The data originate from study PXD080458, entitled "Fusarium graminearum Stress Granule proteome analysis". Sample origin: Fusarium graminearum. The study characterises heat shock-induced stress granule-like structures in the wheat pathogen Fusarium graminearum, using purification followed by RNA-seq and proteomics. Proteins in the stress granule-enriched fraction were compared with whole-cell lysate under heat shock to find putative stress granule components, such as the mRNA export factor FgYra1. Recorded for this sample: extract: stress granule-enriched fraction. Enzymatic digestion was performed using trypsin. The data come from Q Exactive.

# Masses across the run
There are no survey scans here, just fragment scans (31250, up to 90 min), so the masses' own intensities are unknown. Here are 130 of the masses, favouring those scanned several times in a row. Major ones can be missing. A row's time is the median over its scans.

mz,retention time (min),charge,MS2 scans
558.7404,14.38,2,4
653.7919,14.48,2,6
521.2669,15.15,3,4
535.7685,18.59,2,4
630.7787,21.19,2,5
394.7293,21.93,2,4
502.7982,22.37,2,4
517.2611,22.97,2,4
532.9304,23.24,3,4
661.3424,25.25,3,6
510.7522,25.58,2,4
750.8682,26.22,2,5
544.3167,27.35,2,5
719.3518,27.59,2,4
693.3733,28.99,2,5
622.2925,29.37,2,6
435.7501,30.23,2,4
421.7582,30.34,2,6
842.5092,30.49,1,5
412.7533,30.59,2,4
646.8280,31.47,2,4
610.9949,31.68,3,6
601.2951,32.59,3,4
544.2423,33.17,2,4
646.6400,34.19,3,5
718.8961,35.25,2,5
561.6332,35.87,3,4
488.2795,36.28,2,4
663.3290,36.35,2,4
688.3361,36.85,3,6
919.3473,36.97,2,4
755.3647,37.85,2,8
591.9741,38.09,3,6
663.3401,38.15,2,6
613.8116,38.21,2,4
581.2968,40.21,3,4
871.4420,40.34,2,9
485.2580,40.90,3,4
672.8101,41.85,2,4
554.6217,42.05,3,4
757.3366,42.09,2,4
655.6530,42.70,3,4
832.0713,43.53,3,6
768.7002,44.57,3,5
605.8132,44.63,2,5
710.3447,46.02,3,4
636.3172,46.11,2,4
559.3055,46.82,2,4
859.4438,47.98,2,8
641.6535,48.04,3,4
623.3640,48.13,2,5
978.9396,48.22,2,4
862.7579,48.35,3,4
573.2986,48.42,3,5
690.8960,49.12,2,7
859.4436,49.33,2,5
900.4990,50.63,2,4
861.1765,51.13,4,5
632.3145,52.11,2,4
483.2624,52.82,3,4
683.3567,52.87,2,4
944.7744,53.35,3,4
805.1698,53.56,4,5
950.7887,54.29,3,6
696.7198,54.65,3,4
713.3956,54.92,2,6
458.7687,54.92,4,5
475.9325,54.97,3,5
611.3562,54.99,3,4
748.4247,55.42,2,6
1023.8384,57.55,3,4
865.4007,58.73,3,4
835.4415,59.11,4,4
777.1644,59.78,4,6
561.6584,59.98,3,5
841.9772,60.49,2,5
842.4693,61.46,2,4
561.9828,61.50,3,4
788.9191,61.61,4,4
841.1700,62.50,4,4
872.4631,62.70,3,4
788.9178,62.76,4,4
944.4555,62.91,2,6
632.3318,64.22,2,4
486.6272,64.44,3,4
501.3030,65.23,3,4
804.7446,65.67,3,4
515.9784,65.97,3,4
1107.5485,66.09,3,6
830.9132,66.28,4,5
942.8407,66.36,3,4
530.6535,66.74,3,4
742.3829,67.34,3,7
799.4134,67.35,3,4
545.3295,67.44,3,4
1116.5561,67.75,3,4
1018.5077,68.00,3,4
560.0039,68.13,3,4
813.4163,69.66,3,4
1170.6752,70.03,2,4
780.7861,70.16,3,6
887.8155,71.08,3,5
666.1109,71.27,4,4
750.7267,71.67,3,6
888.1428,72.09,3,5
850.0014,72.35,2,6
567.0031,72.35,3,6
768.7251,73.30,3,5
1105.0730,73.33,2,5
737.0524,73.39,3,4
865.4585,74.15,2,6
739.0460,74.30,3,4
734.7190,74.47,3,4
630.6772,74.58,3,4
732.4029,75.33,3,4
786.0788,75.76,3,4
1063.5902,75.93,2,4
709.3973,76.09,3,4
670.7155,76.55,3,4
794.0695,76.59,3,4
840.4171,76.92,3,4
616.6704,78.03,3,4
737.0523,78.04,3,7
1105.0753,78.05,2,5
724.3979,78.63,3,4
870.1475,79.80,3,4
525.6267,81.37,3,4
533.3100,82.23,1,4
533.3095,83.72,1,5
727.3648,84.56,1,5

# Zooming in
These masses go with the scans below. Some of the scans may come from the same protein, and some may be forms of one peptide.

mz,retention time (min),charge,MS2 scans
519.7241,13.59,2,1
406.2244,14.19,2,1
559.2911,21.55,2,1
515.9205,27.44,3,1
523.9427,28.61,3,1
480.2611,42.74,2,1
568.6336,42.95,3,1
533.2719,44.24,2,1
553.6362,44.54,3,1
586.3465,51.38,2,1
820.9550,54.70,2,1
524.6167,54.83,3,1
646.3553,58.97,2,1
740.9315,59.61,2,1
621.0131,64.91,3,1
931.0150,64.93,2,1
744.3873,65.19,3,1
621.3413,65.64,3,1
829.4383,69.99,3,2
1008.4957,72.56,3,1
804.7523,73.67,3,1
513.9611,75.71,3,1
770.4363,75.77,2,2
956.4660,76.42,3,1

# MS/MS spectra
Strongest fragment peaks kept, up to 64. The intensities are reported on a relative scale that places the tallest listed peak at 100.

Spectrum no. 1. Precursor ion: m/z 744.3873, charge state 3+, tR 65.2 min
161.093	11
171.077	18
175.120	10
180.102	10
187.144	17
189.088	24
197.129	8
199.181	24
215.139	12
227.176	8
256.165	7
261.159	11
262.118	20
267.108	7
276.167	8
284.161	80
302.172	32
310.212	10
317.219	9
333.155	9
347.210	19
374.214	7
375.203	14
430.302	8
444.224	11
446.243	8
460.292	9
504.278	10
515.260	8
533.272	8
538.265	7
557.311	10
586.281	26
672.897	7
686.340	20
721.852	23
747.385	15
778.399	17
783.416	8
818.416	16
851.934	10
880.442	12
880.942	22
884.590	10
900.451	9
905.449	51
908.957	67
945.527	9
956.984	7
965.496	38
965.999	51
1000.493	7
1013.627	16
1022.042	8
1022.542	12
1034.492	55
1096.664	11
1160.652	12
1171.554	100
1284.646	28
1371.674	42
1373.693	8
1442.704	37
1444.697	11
Explained peaks:
mz,ion
1171.554,y10
284.161,b3-H2O
908.957,y17 2+
1034.492,y9
905.449,y8
965.999,y18 2+ iso1
1371.674,y12
965.496,y18 2+
1442.704,y13
302.172,b3
1284.646,y11
586.281,y10 2+
199.181,internal II-CO
189.088,b2
721.852,y13 2+
880.942,y16 2+ iso1
686.340,y12 2+
262.118,internal GGF
171.077,b2-H2O
778.399,y14 2+
187.144,internal TI-CO
818.416,y7
747.385,y6
375.203,internal IGGF
1022.542,y19 2+ iso1
880.442,y16 2+
215.139,internal TI
261.159,internal FI
444.224,y8-H2O 2+
161.093,a2
851.934,y15 2+
504.278,y4
175.120,y1
900.451,y17-NH3 2+
197.129,internal TI-H2O
1022.042,y19 2+
227.176,internal II
276.167,y2
956.984,y18-NH3 2+
267.108,internal HE
Sequences that fit:
* STIIGGFIASLHESAGWEVTR (prob. 99%)

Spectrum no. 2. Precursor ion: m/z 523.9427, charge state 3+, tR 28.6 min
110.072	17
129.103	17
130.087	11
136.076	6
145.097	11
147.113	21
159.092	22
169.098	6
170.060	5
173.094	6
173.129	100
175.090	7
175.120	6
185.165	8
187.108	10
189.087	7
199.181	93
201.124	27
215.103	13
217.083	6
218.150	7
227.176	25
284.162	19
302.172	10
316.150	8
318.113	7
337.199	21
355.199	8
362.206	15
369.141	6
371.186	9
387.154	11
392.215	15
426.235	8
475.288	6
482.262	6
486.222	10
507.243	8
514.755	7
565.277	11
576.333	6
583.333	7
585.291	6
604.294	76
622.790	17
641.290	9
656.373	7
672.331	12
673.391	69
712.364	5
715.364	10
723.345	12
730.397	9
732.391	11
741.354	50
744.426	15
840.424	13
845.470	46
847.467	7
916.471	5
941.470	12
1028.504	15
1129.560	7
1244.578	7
Explained peaks:
mz,ion
199.181,a2
604.294,y6
741.354,y7
201.124,y2-NH3
227.176,b2
147.113,y1
129.103,y1-H2O
110.072,H immonium
622.790,y12 2+
392.215,y4
1028.504,y10
840.424,y8
215.103,internal VD
941.470,y9
672.331,y13 2+
723.345,y7-H2O
130.087,y1-NH3
565.277,y11 2+
387.154,internal PDSS
187.108,internal VD-CO
730.397,b7
316.150,internal VDT
507.243,y5
514.755,y10 2+
189.087,internal TS
1129.560,y11
1244.578,y12
218.150,y2
217.083,internal DT
712.364,b14 2+
Sequences that fit:
* LIVDTSTVHPDSSAK (prob. 99%)

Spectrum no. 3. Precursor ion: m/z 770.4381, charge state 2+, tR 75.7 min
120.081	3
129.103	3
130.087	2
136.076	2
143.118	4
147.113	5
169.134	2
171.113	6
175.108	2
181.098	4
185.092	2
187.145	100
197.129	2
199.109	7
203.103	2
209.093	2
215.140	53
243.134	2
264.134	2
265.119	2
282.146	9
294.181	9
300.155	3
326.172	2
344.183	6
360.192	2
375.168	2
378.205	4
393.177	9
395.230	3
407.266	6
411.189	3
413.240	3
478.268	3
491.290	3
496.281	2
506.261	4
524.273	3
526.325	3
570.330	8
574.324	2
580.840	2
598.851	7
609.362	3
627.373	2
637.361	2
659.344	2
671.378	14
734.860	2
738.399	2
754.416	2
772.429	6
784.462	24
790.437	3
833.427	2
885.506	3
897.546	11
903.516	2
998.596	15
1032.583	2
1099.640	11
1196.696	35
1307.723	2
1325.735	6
Explained peaks:
mz,ion
187.145,a2
215.140,b2
1196.696,y10
784.462,y6
998.596,y8
671.378,y5
1099.640,y9
897.546,y7
294.181,y2
282.146,internal PTT-H2O
570.330,y4
199.109,internal PT
598.851,y10 2+
1325.735,y11
344.183,b3
171.113,internal PT-CO
407.266,y3
147.113,y1
181.098,internal PT-H2O
378.205,internal LTY
300.155,internal PTT
413.240,internal PTTI
120.081,F immonium
526.325,internal PTTIL
129.103,y1-H2O
491.290,y8-NH3 2+
524.273,b5-H2O
360.192,internal LTY-H2O
1307.723,y11-H2O
627.373,internal PTTILT
197.129,b2-H2O
243.134,internal LE
265.119,internal TY
203.103,internal TT
185.092,internal TT-H2O
130.087,y1-NH3
175.108,internal TT-CO
326.172,b3-H2O
738.399,b7-H2O
136.076,Y immonium
Sequences that fit:
* TLEPTTILTYLFK (prob. 99%)

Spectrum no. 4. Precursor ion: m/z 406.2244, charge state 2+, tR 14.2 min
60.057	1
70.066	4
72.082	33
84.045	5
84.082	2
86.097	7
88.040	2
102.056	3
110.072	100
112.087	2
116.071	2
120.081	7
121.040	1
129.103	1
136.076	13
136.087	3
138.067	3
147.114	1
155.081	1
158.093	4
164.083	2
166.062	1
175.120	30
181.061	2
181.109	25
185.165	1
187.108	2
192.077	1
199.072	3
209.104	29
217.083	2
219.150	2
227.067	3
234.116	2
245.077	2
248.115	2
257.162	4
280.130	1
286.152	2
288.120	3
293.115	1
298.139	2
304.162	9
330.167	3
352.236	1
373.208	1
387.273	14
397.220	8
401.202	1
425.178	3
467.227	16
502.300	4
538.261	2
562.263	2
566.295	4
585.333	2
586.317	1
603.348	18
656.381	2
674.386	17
Explained peaks:
mz,ion
110.072,H immonium
72.082,V immonium
175.120,y1
209.104,b2
181.109,a2
603.348,y5
674.386,y6
387.273,y3
397.220,precursor-H2O 2+
86.097,L/I immonium
158.093,y1-NH3
502.300,y4
257.162,y2-NH3
288.120,internal ATD
199.072,internal TD-H2O
425.178,b4
330.167,internal TDL
217.083,internal TD
88.040,D immonium
112.087,R-NH3 immonium
656.381,y6-H2O
538.261,b5
585.333,y5-H2O
401.202,internal ATDL
586.317,y5-NH3
Sequences that fit:
* HATDLVR (prob. 99%)

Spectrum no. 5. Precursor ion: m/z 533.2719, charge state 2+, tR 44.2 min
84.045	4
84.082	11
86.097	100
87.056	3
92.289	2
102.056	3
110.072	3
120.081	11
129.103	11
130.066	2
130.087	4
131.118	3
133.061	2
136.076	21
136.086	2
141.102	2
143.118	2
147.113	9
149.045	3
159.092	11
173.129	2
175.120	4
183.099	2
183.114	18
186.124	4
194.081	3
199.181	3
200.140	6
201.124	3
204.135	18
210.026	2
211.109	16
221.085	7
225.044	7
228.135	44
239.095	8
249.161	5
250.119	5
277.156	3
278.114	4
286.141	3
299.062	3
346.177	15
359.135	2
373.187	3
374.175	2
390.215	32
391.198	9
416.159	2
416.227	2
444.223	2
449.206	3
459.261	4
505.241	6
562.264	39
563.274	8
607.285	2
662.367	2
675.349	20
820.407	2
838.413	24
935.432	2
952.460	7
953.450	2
Explained peaks:
mz,ion
86.097,L/I immonium
228.135,b2
562.264,y5
390.215,y3
838.413,y7
136.076,Y immonium
675.349,y6
204.135,y2
211.109,b2-NH3
159.092,W immonium
129.103,y1-H2O
84.082,K-NH3 immonium
147.113,y1
391.198,b3
952.460,y8
200.140,a2
505.241,y4
249.161,internal YL-CO
250.119,internal NY-CO
186.124,y2-H2O
130.087,y1-NH3
278.114,internal NY
449.206,internal YLGD
373.187,b3-H2O
277.156,internal YL
87.056,N immonium
286.141,internal LGD
935.432,y8-NH3
416.159,internal GDWG
820.407,y7-H2O
359.135,internal GDW
374.175,b3-NH3
Sequences that fit:
* LNYLGDWGK (prob. 99%)

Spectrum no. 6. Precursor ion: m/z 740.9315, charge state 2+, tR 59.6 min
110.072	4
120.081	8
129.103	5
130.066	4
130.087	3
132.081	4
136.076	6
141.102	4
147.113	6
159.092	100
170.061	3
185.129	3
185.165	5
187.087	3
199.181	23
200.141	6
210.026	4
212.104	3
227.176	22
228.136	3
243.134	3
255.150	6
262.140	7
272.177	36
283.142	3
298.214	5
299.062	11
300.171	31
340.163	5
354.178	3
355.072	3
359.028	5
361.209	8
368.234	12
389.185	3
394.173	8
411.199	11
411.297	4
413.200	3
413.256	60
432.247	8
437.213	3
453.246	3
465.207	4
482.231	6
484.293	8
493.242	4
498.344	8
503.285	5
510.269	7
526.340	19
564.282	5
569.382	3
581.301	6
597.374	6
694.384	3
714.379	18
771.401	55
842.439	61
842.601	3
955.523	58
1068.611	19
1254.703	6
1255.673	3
Explained peaks:
mz,ion
159.092,W immonium
842.439,y9
413.256,b3
955.523,y10
771.401,y8
272.177,internal LW-CO
300.171,internal LW
199.181,a2
227.176,b2
526.340,b4
1068.611,y11
714.379,y7
432.247,y4
484.293,internal WIIA
498.344,a4
361.209,y3
262.140,y2
147.113,y1
129.103,y1-H2O
503.285,y5
298.214,internal IIA
340.163,internal AGPN
283.142,internal PNA
185.129,internal IA
212.104,internal PN
130.087,y1-NH3
453.246,internal PNAAV
354.178,internal PNAA
Sequences that fit:
* LLWIIAGPNAAVDK (prob. 99%)

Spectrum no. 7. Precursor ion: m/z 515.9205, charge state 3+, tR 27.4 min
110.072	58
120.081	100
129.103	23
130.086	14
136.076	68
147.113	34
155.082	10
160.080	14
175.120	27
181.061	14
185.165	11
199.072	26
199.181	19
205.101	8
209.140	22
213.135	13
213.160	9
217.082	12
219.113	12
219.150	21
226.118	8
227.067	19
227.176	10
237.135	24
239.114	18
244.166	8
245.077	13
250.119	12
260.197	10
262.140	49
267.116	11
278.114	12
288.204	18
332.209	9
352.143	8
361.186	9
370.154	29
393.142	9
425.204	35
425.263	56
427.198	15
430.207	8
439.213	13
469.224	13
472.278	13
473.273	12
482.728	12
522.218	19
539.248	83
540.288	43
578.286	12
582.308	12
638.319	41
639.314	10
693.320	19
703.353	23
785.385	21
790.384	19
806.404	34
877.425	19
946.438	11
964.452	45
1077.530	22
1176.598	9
Explained peaks:
mz,ion
136.076,Y immonium
110.072,H immonium
425.263,y3
964.452,y8
540.288,y4
370.154,b3
175.120,y1
703.353,y5
1077.530,y9
790.384,y6
877.425,y7
288.204,y2
213.135,y3 2+
469.224,b4
439.213,y7 2+
482.728,y8 2+
582.308,b5
946.438,y8-H2O
1176.598,y10
352.143,b3-H2O
430.207,y7-H2O 2+
205.101,a2
Sequences that fit:
* MTHVLSSSYDHLR (prob. 99%)

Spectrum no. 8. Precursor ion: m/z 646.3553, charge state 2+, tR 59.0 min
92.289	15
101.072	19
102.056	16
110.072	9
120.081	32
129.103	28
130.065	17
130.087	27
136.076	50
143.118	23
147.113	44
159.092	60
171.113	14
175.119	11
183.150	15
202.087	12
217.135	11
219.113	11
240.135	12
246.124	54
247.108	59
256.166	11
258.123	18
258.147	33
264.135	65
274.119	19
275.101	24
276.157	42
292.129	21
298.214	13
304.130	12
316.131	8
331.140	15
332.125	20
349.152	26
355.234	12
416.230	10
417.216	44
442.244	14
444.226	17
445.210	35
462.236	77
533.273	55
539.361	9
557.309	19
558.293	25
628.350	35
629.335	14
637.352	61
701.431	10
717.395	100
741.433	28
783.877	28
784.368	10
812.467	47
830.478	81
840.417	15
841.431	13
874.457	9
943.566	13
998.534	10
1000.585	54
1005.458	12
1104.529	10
Explained peaks:
mz,ion
717.395,y6
830.478,b8
462.236,b4
264.135,a2
637.352,precursor-H2O 2+
159.092,W immonium
533.273,y4
1000.585,y9
136.076,Y immonium
812.467,b8-H2O
147.113,y1
276.157,y2
445.210,b4-NH3
628.350,b6-H2O
258.147,y2-H2O
741.433,b7-H2O
129.103,y1-H2O
130.087,y1-NH3
349.152,b3
558.293,b5-NH3
275.101,b2-NH3
143.118,internal GL-CO
292.129,b2
332.125,b3-NH3
101.072,a1
274.119,b2-H2O
557.309,b5-H2O
258.123,internal AW
444.226,b4-H2O
102.056,E immonium
331.140,b3-H2O
629.335,b6-NH3
442.244,internal ALAW
171.113,internal GL
298.214,internal LLA
943.566,y8
355.234,internal GLLA
256.166,internal ALA
316.131,internal WE
Sequences that fit:
* QYGLLALAWEK (prob. 99%)

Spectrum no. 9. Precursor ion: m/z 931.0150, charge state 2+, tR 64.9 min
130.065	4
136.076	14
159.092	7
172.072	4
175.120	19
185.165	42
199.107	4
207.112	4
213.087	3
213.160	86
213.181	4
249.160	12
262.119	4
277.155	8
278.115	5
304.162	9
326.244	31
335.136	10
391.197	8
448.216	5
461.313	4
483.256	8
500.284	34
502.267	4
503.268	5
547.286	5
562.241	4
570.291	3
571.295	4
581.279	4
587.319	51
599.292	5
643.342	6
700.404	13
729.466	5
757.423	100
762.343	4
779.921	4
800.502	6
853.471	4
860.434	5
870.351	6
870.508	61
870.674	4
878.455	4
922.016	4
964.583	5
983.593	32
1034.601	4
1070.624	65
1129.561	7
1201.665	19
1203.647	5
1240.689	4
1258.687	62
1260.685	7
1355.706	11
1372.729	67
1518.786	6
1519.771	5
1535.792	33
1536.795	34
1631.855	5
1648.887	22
Explained peaks:
mz,ion
757.423,y7
213.160,b2
1372.729,y13
1070.624,y10
1258.687,y12
870.508,y8
587.319,y5
185.165,a2
500.284,y4
1536.795,y14 iso1
1535.792,y14
983.593,y9
326.244,b3
1648.887,y15
175.120,y1
1201.665,y11
136.076,Y immonium
700.404,y6
249.160,internal LY-CO
1355.706,y13-NH3
335.136,internal YNG
304.162,y2
391.197,internal LYN
277.155,internal LY
483.256,y4-NH3
643.342,b6-NH3
278.115,internal YN
860.434,b8-H2O
1631.855,y15-NH3
922.016,precursor-H2O 2+
878.455,b8
172.072,internal NG
570.291,y5-NH3
Sequences that fit:
* IVLYNGMSLLGLSPVER (prob. 99%)

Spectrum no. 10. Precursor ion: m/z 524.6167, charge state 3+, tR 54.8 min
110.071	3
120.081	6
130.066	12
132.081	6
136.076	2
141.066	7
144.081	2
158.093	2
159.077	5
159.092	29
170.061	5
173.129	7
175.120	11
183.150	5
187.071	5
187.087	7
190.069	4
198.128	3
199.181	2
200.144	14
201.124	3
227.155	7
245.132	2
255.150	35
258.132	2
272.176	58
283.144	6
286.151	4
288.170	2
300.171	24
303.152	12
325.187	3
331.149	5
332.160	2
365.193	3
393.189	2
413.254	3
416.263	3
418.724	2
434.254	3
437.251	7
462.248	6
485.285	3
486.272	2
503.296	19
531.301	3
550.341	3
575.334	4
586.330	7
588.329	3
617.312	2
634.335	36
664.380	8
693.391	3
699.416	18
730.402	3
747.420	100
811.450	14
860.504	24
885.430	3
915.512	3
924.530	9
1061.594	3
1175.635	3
Explained peaks:
mz,ion
811.450,y6
175.120,y1
924.530,y7
664.380,y5
437.251,y3
120.081,F immonium
159.077,a2
187.071,b2
550.341,y4
588.329,y9 2+
693.391,y11 2+
1175.635,y9
531.301,y8 2+
1061.594,y8
110.071,H immonium
136.076,Y immonium
158.093,y1-NH3
Sequences that fit:
* ADPINHLFNLYVR (prob. 90%)
Probable co-eluting peptide: WLLMSLQR [z=2] - b2 300.171, b3 413.254, y3 416.263, y4 503.296, y5 634.335, y6 747.420, y7 860.504

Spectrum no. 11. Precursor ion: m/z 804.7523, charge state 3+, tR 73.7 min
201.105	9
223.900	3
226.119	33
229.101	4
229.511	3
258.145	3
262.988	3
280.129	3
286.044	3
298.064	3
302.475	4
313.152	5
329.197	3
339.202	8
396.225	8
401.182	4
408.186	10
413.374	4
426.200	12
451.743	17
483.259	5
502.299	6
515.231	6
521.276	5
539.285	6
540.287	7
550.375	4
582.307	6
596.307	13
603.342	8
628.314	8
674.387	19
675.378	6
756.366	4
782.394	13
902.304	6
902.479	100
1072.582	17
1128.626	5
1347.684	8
Explained peaks:
mz,ion
902.479,y8
226.119,internal PQ
674.387,y6
1072.582,y10
451.743,y8 2+
782.394,b7
596.307,b6
426.200,b4
408.186,b4-H2O
201.105,internal PM-CO
339.202,internal PQI
396.225,internal PQIG
1347.684,y13
628.314,internal PMATNL
603.342,y5
502.299,y4
539.285,b5
515.231,internal PMATN
582.307,internal PQIGW
313.152,internal SPQ
521.276,b5-H2O
229.101,internal PM
280.129,b3-H2O
258.145,y2-NH3
Sequences that fit:
* [Acetyl]-ASPQIGWIGLGSMGLPMATNLQK (prob. 90%)

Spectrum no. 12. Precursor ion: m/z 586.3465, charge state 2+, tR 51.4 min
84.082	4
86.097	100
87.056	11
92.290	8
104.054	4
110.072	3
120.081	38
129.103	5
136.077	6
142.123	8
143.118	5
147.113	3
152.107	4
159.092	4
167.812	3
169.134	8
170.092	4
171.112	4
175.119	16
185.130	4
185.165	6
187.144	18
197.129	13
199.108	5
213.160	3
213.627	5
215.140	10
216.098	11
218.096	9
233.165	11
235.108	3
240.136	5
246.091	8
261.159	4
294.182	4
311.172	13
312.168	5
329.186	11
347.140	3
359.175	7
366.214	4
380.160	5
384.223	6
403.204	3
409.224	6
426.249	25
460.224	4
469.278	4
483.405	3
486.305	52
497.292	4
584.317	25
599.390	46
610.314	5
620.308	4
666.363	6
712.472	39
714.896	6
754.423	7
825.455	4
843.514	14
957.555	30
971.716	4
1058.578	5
Explained peaks:
mz,ion
86.097,L/I immonium
486.305,y4
599.390,y5
712.472,y6
957.555,y8
187.144,a2
175.119,y1
843.514,y7
311.172,b3-H2O
197.129,b2-H2O
329.186,b3
87.056,N immonium
216.098,internal TN
215.140,b2
218.096,internal NM-CO
246.091,internal NM
359.175,internal NML
199.108,internal PT
469.278,y4-NH3
104.054,M immonium
460.224,b4
171.112,internal PT-CO
347.140,internal TNM
Sequences that fit:
* LTNMLLPTIR (prob. 99%)

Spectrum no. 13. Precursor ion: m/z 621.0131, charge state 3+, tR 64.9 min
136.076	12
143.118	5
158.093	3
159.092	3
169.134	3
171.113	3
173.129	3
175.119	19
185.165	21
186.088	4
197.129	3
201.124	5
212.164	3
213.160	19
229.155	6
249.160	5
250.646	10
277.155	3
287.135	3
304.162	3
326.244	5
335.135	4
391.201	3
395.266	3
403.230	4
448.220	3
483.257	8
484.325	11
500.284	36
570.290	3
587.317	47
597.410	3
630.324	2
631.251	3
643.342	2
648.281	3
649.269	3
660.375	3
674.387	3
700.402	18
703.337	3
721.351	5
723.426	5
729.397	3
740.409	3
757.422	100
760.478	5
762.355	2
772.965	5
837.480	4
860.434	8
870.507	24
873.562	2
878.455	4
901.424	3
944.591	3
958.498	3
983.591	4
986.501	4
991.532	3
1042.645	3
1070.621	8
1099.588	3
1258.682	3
Same neutral mass as scan 9, in a different charge state and at about the same time. The peaks in common include scan 9's y4, y5, y6, y7, y8, y9, y10 and y12.
Explained peaks:
mz,ion
757.422,y7
587.317,y5
500.284,y4
870.507,y8
185.165,a2
213.160,b2
175.119,y1
700.402,y6
136.076,Y immonium
250.646,y4 2+
860.434,b8-H2O
483.257,y4-NH3
1070.621,y10
326.244,b3
143.118,internal LG-CO
249.160,internal LY-CO
201.124,internal SL
878.455,b8
403.230,y3
335.135,internal YNG
983.591,y9
158.093,y1-NH3
171.113,internal LG
169.134,internal PV-CO
304.162,y2
391.201,internal LYN
448.220,internal LYNG
173.129,internal SL-CO
570.290,y5-NH3
197.129,internal PV
277.155,internal LY
660.375,b6
1258.682,y12
287.135,y2-NH3
991.532,b9
643.342,b6-NH3
Sequences that fit:
* IVLYNGMSLLGLSPVER (prob. 99%)

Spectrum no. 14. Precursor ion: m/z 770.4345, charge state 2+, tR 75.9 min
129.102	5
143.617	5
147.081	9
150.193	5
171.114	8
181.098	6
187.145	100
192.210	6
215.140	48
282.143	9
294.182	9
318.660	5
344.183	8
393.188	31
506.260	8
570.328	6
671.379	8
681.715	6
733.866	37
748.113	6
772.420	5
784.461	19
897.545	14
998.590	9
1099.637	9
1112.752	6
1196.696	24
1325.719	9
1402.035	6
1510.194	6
The same precursor as scan 3 and at about the same time. Recurring here: that scan's y4, y5, y6, y7, y8, y9, y10 and y11.
Explained peaks:
mz,ion
187.145,a2
215.140,b2
1196.696,y10
784.461,y6
897.545,y7
294.182,y2
998.590,y8
1325.719,y11
1099.637,y9
344.183,b3
671.379,y5
570.328,y4
129.102,y1-H2O
Sequences that fit:
* TLEPTTILTYLFK (prob. 99%)

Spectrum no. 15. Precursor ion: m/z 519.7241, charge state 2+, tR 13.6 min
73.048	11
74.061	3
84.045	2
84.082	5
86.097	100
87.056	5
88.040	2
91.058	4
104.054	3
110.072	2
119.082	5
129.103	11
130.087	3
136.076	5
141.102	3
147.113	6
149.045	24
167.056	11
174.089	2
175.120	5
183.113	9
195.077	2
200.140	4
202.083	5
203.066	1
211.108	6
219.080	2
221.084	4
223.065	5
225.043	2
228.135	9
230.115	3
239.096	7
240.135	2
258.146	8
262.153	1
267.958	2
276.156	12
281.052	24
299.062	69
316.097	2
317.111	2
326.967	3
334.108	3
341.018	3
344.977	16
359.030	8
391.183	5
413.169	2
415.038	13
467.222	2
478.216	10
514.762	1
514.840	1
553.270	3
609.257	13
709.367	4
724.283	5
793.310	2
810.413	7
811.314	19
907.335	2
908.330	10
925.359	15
Explained peaks:
mz,ion
86.097,L/I immonium
811.314,y7
925.359,y8
609.257,y5
276.156,y2
129.103,y1-H2O
478.216,y4
908.330,y8-NH3
228.135,b2
258.146,y2-H2O
211.108,b2-NH3
147.113,y1
84.082,K-NH3 immonium
724.283,y6
202.083,internal NS
87.056,N immonium
391.183,y3
200.140,a2
104.054,M immonium
334.108,internal SDM
130.087,y1-NH3
84.045,E-H2O immonium
317.111,internal NSD
413.169,b4-NH3
174.089,internal NS-CO
88.040,D immonium
316.097,internal SDM-H2O
793.310,y7-H2O
219.080,internal MS
203.066,internal SD
Sequences that fit:
* INSDMSDEK (prob. 99%)

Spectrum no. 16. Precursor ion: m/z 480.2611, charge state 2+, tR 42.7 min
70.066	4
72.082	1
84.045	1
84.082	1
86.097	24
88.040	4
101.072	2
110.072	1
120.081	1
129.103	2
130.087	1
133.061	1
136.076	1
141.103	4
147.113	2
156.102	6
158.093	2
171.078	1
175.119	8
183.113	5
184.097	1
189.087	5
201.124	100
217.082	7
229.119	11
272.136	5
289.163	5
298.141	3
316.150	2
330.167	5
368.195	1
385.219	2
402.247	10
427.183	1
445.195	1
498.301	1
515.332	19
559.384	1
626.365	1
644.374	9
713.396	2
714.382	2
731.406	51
Explained peaks:
mz,ion
201.124,a2
731.406,y6
86.097,L/I immonium
515.332,y4
229.119,b2
402.247,y3
644.374,y5
175.119,y1
217.082,internal SE
289.163,y2
330.167,internal ISE
189.087,internal SE-CO
272.136,y2-NH3
88.040,a1
298.141,b3-H2O
385.219,y3-NH3
714.382,y6-NH3
713.396,y6-H2O
158.093,y1-NH3
316.150,b3
626.365,y5-H2O
427.183,b4-H2O
498.301,y4-NH3
84.045,E-H2O immonium
445.195,b4
Sequences that fit:
* DISELLNR (prob. 99%)

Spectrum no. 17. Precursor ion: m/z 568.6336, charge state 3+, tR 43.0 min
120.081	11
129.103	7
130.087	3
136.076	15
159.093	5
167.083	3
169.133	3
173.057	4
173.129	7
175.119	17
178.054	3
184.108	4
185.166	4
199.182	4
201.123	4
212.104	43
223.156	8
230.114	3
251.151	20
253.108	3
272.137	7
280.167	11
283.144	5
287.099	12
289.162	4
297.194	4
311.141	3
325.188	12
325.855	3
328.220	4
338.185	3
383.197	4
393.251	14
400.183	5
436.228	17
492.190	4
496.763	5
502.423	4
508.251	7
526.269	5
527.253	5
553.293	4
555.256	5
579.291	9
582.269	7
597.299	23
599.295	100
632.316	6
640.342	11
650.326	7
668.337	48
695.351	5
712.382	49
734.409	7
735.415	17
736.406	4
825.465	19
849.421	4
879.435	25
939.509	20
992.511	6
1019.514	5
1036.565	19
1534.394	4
Explained peaks:
mz,ion
599.295,y4
712.382,y5
668.337,b7
212.104,internal PN
879.435,b9
597.299,b6
251.151,b2
939.509,y7
1036.565,y8
825.465,y6
175.119,y1
436.228,y3
136.076,Y immonium
325.188,internal PNL
640.342,y11 2+
120.081,F immonium
579.291,b6-H2O
223.156,a2
650.326,b7-H2O
272.137,y2-NH3
508.251,b5-H2O
173.129,internal LS-CO
582.269,y4-NH3
992.511,b10
695.351,y5-NH3
526.269,b5
496.763,b10 2+
283.144,internal YF-CO
184.108,internal PN-CO
383.197,b8 2+
201.123,internal LS
289.162,y2
311.141,internal YF
338.185,b3
Sequences that fit:
* HLSSTAAPNLIYFNR (prob. 99%)

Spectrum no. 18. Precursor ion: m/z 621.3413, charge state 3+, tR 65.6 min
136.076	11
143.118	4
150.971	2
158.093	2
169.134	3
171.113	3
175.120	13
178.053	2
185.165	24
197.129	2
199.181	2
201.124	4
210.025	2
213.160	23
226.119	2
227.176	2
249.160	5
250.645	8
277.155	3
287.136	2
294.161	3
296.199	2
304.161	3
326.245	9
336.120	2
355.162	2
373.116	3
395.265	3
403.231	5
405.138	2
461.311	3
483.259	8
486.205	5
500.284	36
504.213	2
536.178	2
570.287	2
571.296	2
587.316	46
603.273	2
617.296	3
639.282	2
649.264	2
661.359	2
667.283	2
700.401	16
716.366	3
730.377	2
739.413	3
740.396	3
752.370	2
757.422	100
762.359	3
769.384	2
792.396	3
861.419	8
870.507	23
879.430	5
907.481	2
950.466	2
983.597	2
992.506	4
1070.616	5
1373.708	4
Relative to scan 13, the neutral mass is about 0.98 Da heavier. Recurring here: that scan's y4, y4 2+, y5, y6, y7, y8, y9 and y10. Moved by the same mass: that scan's b6 to 661.359, b8 to 879.430, b9 to 992.506.
Explained peaks:
mz,ion
757.422,y7
587.316,y5
500.284,y4
185.165,a2
870.507,y8
213.160,b2
700.401,y6
175.120,y1
136.076,Y immonium
326.245,b3
483.259,y4-NH3
250.645,y4 2+
861.419,b8-H2O
879.430,b8
403.231,y3
249.160,internal LY-CO
1070.616,y10
1373.708,y13
992.506,b9
201.124,internal SL
143.118,internal LG-CO
304.161,y2
792.396,b7
294.161,y5 2+
169.134,internal PV-CO
171.113,internal LG
277.155,internal LY
739.413,y7-H2O
740.396,y7-NH3
983.597,y9
661.359,b6
287.136,y2-NH3
336.120,internal YN[Deamidated]G
197.129,internal PV
158.093,y1-NH3
570.287,y5-NH3
199.181,internal LL-CO
227.176,internal LL
Sequences that fit:
* IVLYN[Deamidated]GMSLLGLSPVER (prob. 98%)

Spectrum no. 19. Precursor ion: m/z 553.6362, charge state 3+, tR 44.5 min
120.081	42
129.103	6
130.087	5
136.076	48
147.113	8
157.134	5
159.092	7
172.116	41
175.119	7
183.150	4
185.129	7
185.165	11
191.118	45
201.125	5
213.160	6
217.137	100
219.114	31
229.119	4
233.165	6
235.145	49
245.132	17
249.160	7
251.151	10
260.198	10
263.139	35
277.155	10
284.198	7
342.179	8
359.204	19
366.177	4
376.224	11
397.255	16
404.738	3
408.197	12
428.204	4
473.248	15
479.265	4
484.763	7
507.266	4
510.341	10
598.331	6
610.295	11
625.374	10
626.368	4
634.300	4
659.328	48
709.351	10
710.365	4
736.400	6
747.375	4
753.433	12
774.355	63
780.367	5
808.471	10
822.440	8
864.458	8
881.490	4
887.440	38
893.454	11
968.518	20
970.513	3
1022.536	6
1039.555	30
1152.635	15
Explained peaks:
mz,ion
217.137,a2
136.076,Y immonium
1039.555,y9
968.518,y8
245.132,b2
397.255,y3
1152.635,y10
408.197,b3
753.433,y6
376.224,internal IYV
625.374,y5
510.341,y4
260.198,y2
864.458,y7-NH3
147.113,y1
284.198,internal VIA
484.763,y8 2+
736.400,y6-NH3
129.103,y1-H2O
1022.536,y9-NH3
130.087,y1-NH3
366.177,internal DLH
507.266,b4
881.490,y7
479.265,internal DLHL
Sequences that fit:
* MIYVIASQQDLHLK (prob. 99%)

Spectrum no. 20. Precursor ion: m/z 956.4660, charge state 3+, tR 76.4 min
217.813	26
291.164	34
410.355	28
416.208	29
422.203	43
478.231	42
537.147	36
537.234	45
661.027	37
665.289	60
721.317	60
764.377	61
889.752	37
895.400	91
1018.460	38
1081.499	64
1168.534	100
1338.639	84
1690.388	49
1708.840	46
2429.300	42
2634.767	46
Explained peaks:
mz,ion
1168.534,y11
895.400,y8
1338.639,y13
1081.499,y10
721.317,b6
665.289,y6
537.234,y5
422.203,y4
478.231,b4
1018.460,b9
291.164,y3
Sequences that fit:
* YSQVENPEAVADILGISSVMVQDMSGK (prob. 90%)

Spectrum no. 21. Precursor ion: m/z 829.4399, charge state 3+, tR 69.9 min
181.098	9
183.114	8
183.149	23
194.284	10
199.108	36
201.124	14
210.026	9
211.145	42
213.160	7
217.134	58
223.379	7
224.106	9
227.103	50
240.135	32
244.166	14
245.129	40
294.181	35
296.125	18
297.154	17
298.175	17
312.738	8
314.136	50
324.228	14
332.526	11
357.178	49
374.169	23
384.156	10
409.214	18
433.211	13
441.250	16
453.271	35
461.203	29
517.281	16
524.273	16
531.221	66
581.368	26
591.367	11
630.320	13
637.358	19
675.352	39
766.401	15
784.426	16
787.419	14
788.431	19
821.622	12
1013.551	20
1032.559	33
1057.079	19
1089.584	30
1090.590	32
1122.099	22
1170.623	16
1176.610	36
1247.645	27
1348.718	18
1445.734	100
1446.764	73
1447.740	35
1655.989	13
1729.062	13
Explained peaks:
mz,ion
1445.734,y13
217.134,a2
314.136,internal PES
227.103,internal PE
357.178,internal PTAS
211.145,internal PL
245.129,b2
675.352,y5
199.108,internal PT
1176.610,y10
453.271,internal PLIE
294.181,y2
1032.559,y8
1090.590,y9 iso1
1089.584,y9
461.203,b4
1247.645,y11
581.368,internal PLIEK
183.149,internal PL-CO
374.169,b3
1013.551,y18 2+
637.358,internal PESPLI
788.431,y6
1057.079,y19 2+
296.125,internal PES-H2O
1348.718,y12
298.175,internal SPL
524.273,internal PESPL
784.426,b7
1170.623,b21 2+
441.250,y3
766.401,b7-H2O
787.419,y14 2+
201.124,internal IS
324.228,internal PLI
433.211,a4
181.098,internal PT-H2O
183.114,internal IS-H2O
Sequences that fit:
* FPESPLIEKPTASGPFISFFFK (prob. 99%)

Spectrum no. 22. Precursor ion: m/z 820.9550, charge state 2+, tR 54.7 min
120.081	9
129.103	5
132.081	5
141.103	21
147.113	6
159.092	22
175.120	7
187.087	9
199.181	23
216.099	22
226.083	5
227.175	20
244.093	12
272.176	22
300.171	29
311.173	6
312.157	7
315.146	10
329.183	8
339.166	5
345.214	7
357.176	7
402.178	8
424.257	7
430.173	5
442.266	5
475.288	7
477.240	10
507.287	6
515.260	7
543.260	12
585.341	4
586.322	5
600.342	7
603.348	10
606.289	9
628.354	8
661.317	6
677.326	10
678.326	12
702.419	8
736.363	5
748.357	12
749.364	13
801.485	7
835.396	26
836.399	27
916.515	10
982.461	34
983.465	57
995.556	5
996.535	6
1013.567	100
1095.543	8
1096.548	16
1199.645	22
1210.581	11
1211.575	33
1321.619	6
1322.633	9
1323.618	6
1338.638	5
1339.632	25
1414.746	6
Explained peaks:
mz,ion
1013.567,y9
199.181,a2
159.092,W immonium
1199.645,y10
227.175,b2
916.515,y8
603.348,y5
628.354,b5
702.419,y6
329.183,internal LSQ
402.178,internal SQW
801.485,y7
424.257,b4-H2O
515.260,internal LSQW
312.157,internal PDV
475.288,y4
1414.746,y12
996.535,y9-NH3
311.173,internal LSQ-H2O
147.113,y1
507.287,y9 2+
995.556,y9-H2O
129.103,y1-H2O
442.266,b4
586.322,y5-NH3
585.341,y5-H2O
Sequences that fit:
* LLSQWPDVVQNTLK (prob. 99%)
Probable co-eluting peptide: LWQDIFSAAESSGAR [z=2] - y1 175.120, b2 300.171, y5 477.240, b4 543.260, y6 606.289, y7 677.326, y8 748.357, y9 835.396, y10 982.461, y11 1095.543, y12 1210.581, y13 1338.638

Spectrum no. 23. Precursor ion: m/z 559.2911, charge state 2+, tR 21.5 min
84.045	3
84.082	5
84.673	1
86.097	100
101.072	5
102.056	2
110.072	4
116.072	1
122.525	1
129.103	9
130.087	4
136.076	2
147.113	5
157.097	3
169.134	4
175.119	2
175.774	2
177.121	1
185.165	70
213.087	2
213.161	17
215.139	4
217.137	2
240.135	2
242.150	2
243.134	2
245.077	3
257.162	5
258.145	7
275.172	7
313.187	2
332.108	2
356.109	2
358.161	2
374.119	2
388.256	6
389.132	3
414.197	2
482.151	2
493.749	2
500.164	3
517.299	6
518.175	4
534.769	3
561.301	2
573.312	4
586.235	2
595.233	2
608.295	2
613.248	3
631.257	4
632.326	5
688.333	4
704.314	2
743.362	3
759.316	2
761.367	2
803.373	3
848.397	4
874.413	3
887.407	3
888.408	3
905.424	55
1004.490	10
Explained peaks:
mz,ion
86.097,L/I immonium
185.165,a2
905.424,y8
213.161,b2
1004.490,y9
129.103,y1-H2O
258.145,y2-NH3
275.172,y2
517.299,y4
388.256,y3
147.113,y1
84.082,K-NH3 immonium
257.162,y2-H2O
632.326,y5
101.072,Q immonium
215.139,internal EL-CO
848.397,y7
130.087,y1-NH3
157.097,internal VG
84.045,E-H2O immonium
888.408,y8-H2O iso1
245.077,internal ED
743.362,y6-H2O
887.407,y8-H2O
389.132,internal GSED
102.056,E immonium
761.367,y6
242.150,internal LQ
493.749,y9-H2O 2+
243.134,internal EL
356.109,internal EDE-H2O
374.119,internal EDE
332.108,internal SED
358.161,internal DEL
Sequences that fit:
* IVGSEDELQK (prob. 99%)

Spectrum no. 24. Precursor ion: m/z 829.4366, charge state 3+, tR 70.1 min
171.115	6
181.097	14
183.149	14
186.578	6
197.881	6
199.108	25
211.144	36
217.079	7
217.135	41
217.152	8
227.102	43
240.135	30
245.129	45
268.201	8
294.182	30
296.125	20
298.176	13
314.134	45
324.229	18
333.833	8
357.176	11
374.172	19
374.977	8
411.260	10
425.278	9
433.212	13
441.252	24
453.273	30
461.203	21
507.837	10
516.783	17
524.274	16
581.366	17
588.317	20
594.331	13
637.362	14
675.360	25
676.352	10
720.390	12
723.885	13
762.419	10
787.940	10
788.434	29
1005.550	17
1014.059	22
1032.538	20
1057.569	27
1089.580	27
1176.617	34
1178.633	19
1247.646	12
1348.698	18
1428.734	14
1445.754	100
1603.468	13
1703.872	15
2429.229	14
The same precursor as scan 21 and at about the same time. The peaks in common include scan 21's y3, y5, y6, y9, y10, y11, y12 and y13.
Explained peaks:
mz,ion
1445.754,y13
245.129,b2
314.134,internal PES
227.102,internal PE
217.135,a2
211.144,internal PL
1176.617,y10
294.182,y2
453.273,internal PLIE
788.434,y6
1089.580,y9
675.360,y5
199.108,internal PT
441.252,y3
461.203,b4
296.125,internal PES-H2O
588.317,y4
374.172,b3
1348.698,y12
324.229,internal PLI
581.366,internal PLIEK
516.783,y8 2+
524.274,internal PESPL
183.149,internal PL-CO
1428.734,y13-NH3
181.097,internal PT-H2O
298.176,internal SPL
433.212,a4
1247.646,y11
357.176,internal PTAS
411.260,internal SPLI
171.115,internal PT-CO
Sequences that fit:
* FPESPLIEKPTASGPFISFFFK (prob. 99%)

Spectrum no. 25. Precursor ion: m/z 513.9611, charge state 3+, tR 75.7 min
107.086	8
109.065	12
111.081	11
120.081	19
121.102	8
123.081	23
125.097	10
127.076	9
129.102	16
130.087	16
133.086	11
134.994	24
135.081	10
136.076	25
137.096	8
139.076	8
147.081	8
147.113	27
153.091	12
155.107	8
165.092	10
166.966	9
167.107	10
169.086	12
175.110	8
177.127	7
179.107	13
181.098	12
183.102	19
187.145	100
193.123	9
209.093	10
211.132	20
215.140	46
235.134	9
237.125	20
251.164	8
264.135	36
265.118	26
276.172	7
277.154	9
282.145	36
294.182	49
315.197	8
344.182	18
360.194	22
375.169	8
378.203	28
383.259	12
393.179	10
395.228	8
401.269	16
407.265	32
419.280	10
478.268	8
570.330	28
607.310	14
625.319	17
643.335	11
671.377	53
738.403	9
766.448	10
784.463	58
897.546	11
Same neutral mass as scan 3, at another charge and at about the same time. Shared peaks include that scan's b3, y1, y2, y3, y4, y5, y6 and y7.
Explained peaks:
mz,ion
187.145,a2
784.463,y6
671.377,y5
294.182,y2
215.140,b2
407.265,y3
570.330,y4
378.203,internal LTY
147.113,y1
265.118,internal TY
136.076,Y immonium
360.194,internal LTY-H2O
237.125,internal TY-CO
120.081,F immonium
344.182,b3
625.319,b6-H2O
130.087,y1-NH3
129.102,y1-H2O
643.335,b6
897.546,y7
766.448,y6-H2O
277.154,y2-NH3
738.403,b7-H2O
276.172,y2-H2O
Sequences that fit:
* TLEPTTILTYLFK (prob. 99%)

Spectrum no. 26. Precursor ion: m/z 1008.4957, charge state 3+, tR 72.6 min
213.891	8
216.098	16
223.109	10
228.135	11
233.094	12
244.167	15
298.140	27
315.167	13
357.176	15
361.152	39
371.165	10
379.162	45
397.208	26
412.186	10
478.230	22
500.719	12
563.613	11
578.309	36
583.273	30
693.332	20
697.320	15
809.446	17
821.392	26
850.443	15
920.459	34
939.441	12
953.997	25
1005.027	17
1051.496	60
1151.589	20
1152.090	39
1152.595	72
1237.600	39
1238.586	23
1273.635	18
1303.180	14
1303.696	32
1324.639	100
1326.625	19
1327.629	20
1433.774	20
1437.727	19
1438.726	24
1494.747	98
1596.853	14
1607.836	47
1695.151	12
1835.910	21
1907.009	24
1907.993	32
Against scan 20, this peptide measures about 156.09 Da heavier. Shared peaks include scan 20's b4. Moved by the same mass: that scan's y5 to 693.332 (y6 here), y6 to 821.392 (y7 here), y8 to 1051.496 (y9 here), y10 to 1237.600 (y11 here), y11 to 1324.639 (y12 here).
Explained peaks:
mz,ion
1324.639,y12
1494.747,y14
1152.595,y22 2+ iso1
1051.496,y9
1607.836,y15
379.162,b3
1237.600,y11
1152.090,y22 2+
361.152,b3-H2O
578.309,y5
920.459,y8
583.273,internal PEAVAD
298.140,internal PEA
821.392,y7
397.208,internal PEAV
953.997,y18 2+
1907.009,y18
1438.726,y13 iso1
478.230,b4
1835.910,y17
693.332,y6
1437.727,y13
1273.635,y24 2+
216.098,internal SQ
357.176,internal QVE
315.167,internal SQV
233.094,b2-H2O
228.135,internal QV
412.186,internal NPEA
223.109,a2
Sequences that fit:
* YSQVENPEAVADILGISSVMVQDMSGKR (prob. 99%)

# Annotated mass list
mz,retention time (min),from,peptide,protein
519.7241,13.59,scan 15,INSDMSDEK,arginine--tRNA ligase (A0A4E9DTH3)
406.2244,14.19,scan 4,HATDLVR,arginine--tRNA ligase (A0A4E9DTH3)
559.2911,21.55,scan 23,IVGSEDELQK,arginine--tRNA ligase (A0A4E9DTH3)
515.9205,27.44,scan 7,MTHVLSSSYDHLR,arginine--tRNA ligase (A0A4E9DTH3)
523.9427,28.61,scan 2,LIVDTSTVHPDSSAK,"Chromosome 4, complete genome (A0A0E0SEI2)"
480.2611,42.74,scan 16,DISELLNR,arginine--tRNA ligase (A0A4E9DTH3)
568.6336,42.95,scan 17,HLSSTAAPNLIYFNR,"Chromosome 4, complete genome (A0A0E0SEI2)"
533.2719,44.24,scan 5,LNYLGDWGK,arginine--tRNA ligase (A0A4E9DTH3)
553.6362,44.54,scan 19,MIYVIASQQDLHLK,arginine--tRNA ligase (A0A4E9DTH3)
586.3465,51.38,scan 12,LTNMLLPTIR,arginine--tRNA ligase (A0A4E9DTH3)
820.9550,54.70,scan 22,LLSQWPDVVQNTLK,arginine--tRNA ligase (A0A4E9DTH3)
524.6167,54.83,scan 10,ADPINHLFNLYVR,arginine--tRNA ligase (A0A4E9DTH3)
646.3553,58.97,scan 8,QYGLLALAWEK,arginine--tRNA ligase (A0A4E9DTH3)
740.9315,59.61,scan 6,LLWIIAGPNAAVDK,"Chromosome 4, complete genome (A0A0E0SEI2)"
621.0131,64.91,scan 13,IVLYNGMSLLGLSPVER,arginine--tRNA ligase (A0A4E9DTH3)
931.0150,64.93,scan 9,IVLYNGMSLLGLSPVER,arginine--tRNA ligase (A0A4E9DTH3)
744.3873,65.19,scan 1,STIIGGFIASLHESAGWEVTR,arginine--tRNA ligase (A0A4E9DTH3)
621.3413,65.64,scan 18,IVLYN[Deamidated]GMSLLGLSPVER,arginine--tRNA ligase (A0A4E9DTH3)
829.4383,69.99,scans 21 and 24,FPESPLIEKPTASGPFISFFFK,arginine--tRNA ligase (A0A4E9DTH3)
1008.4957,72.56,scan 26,YSQVENPEAVADILGISSVMVQDMSGKR,arginine--tRNA ligase (A0A4E9DTH3)
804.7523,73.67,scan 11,[Acetyl]-ASPQIGWIGLGSMGLPMATNLQK,"Chromosome 4, complete genome (A0A0E0SEI2)"
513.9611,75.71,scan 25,TLEPTTILTYLFK,arginine--tRNA ligase (A0A4E9DTH3)
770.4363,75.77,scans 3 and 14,TLEPTTILTYLFK,arginine--tRNA ligase (A0A4E9DTH3)
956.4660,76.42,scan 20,YSQVENPEAVADILGISSVMVQDMSGK,arginine--tRNA ligase (A0A4E9DTH3)

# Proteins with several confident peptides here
- Scans 1, 3, 4, 5, 7, 8, 9, 10, 12, 13, 14, 15, 16, 18, 19, 20, 21, 22, 23, 24, 25 and 26: 17 peptides of arginine--tRNA ligase (FUG_LOCUS323953, A0A4E9DTH3, Gibberella zeae). These scans cover residues 631-652, 656-665, 712-752, 761-782, 915-922, 931-944, 1005-1032, 1087-1143 and 1154-1170 of its 1171 residues.
- Scans 2, 6, 11 and 17: 4 peptides of Chromosome 4, complete genome (FG07882.1, A0A0E0SEI2, Gibberella zeae). These scans cover residues 2-39, 98-112 and 141-154 of its 324 residues.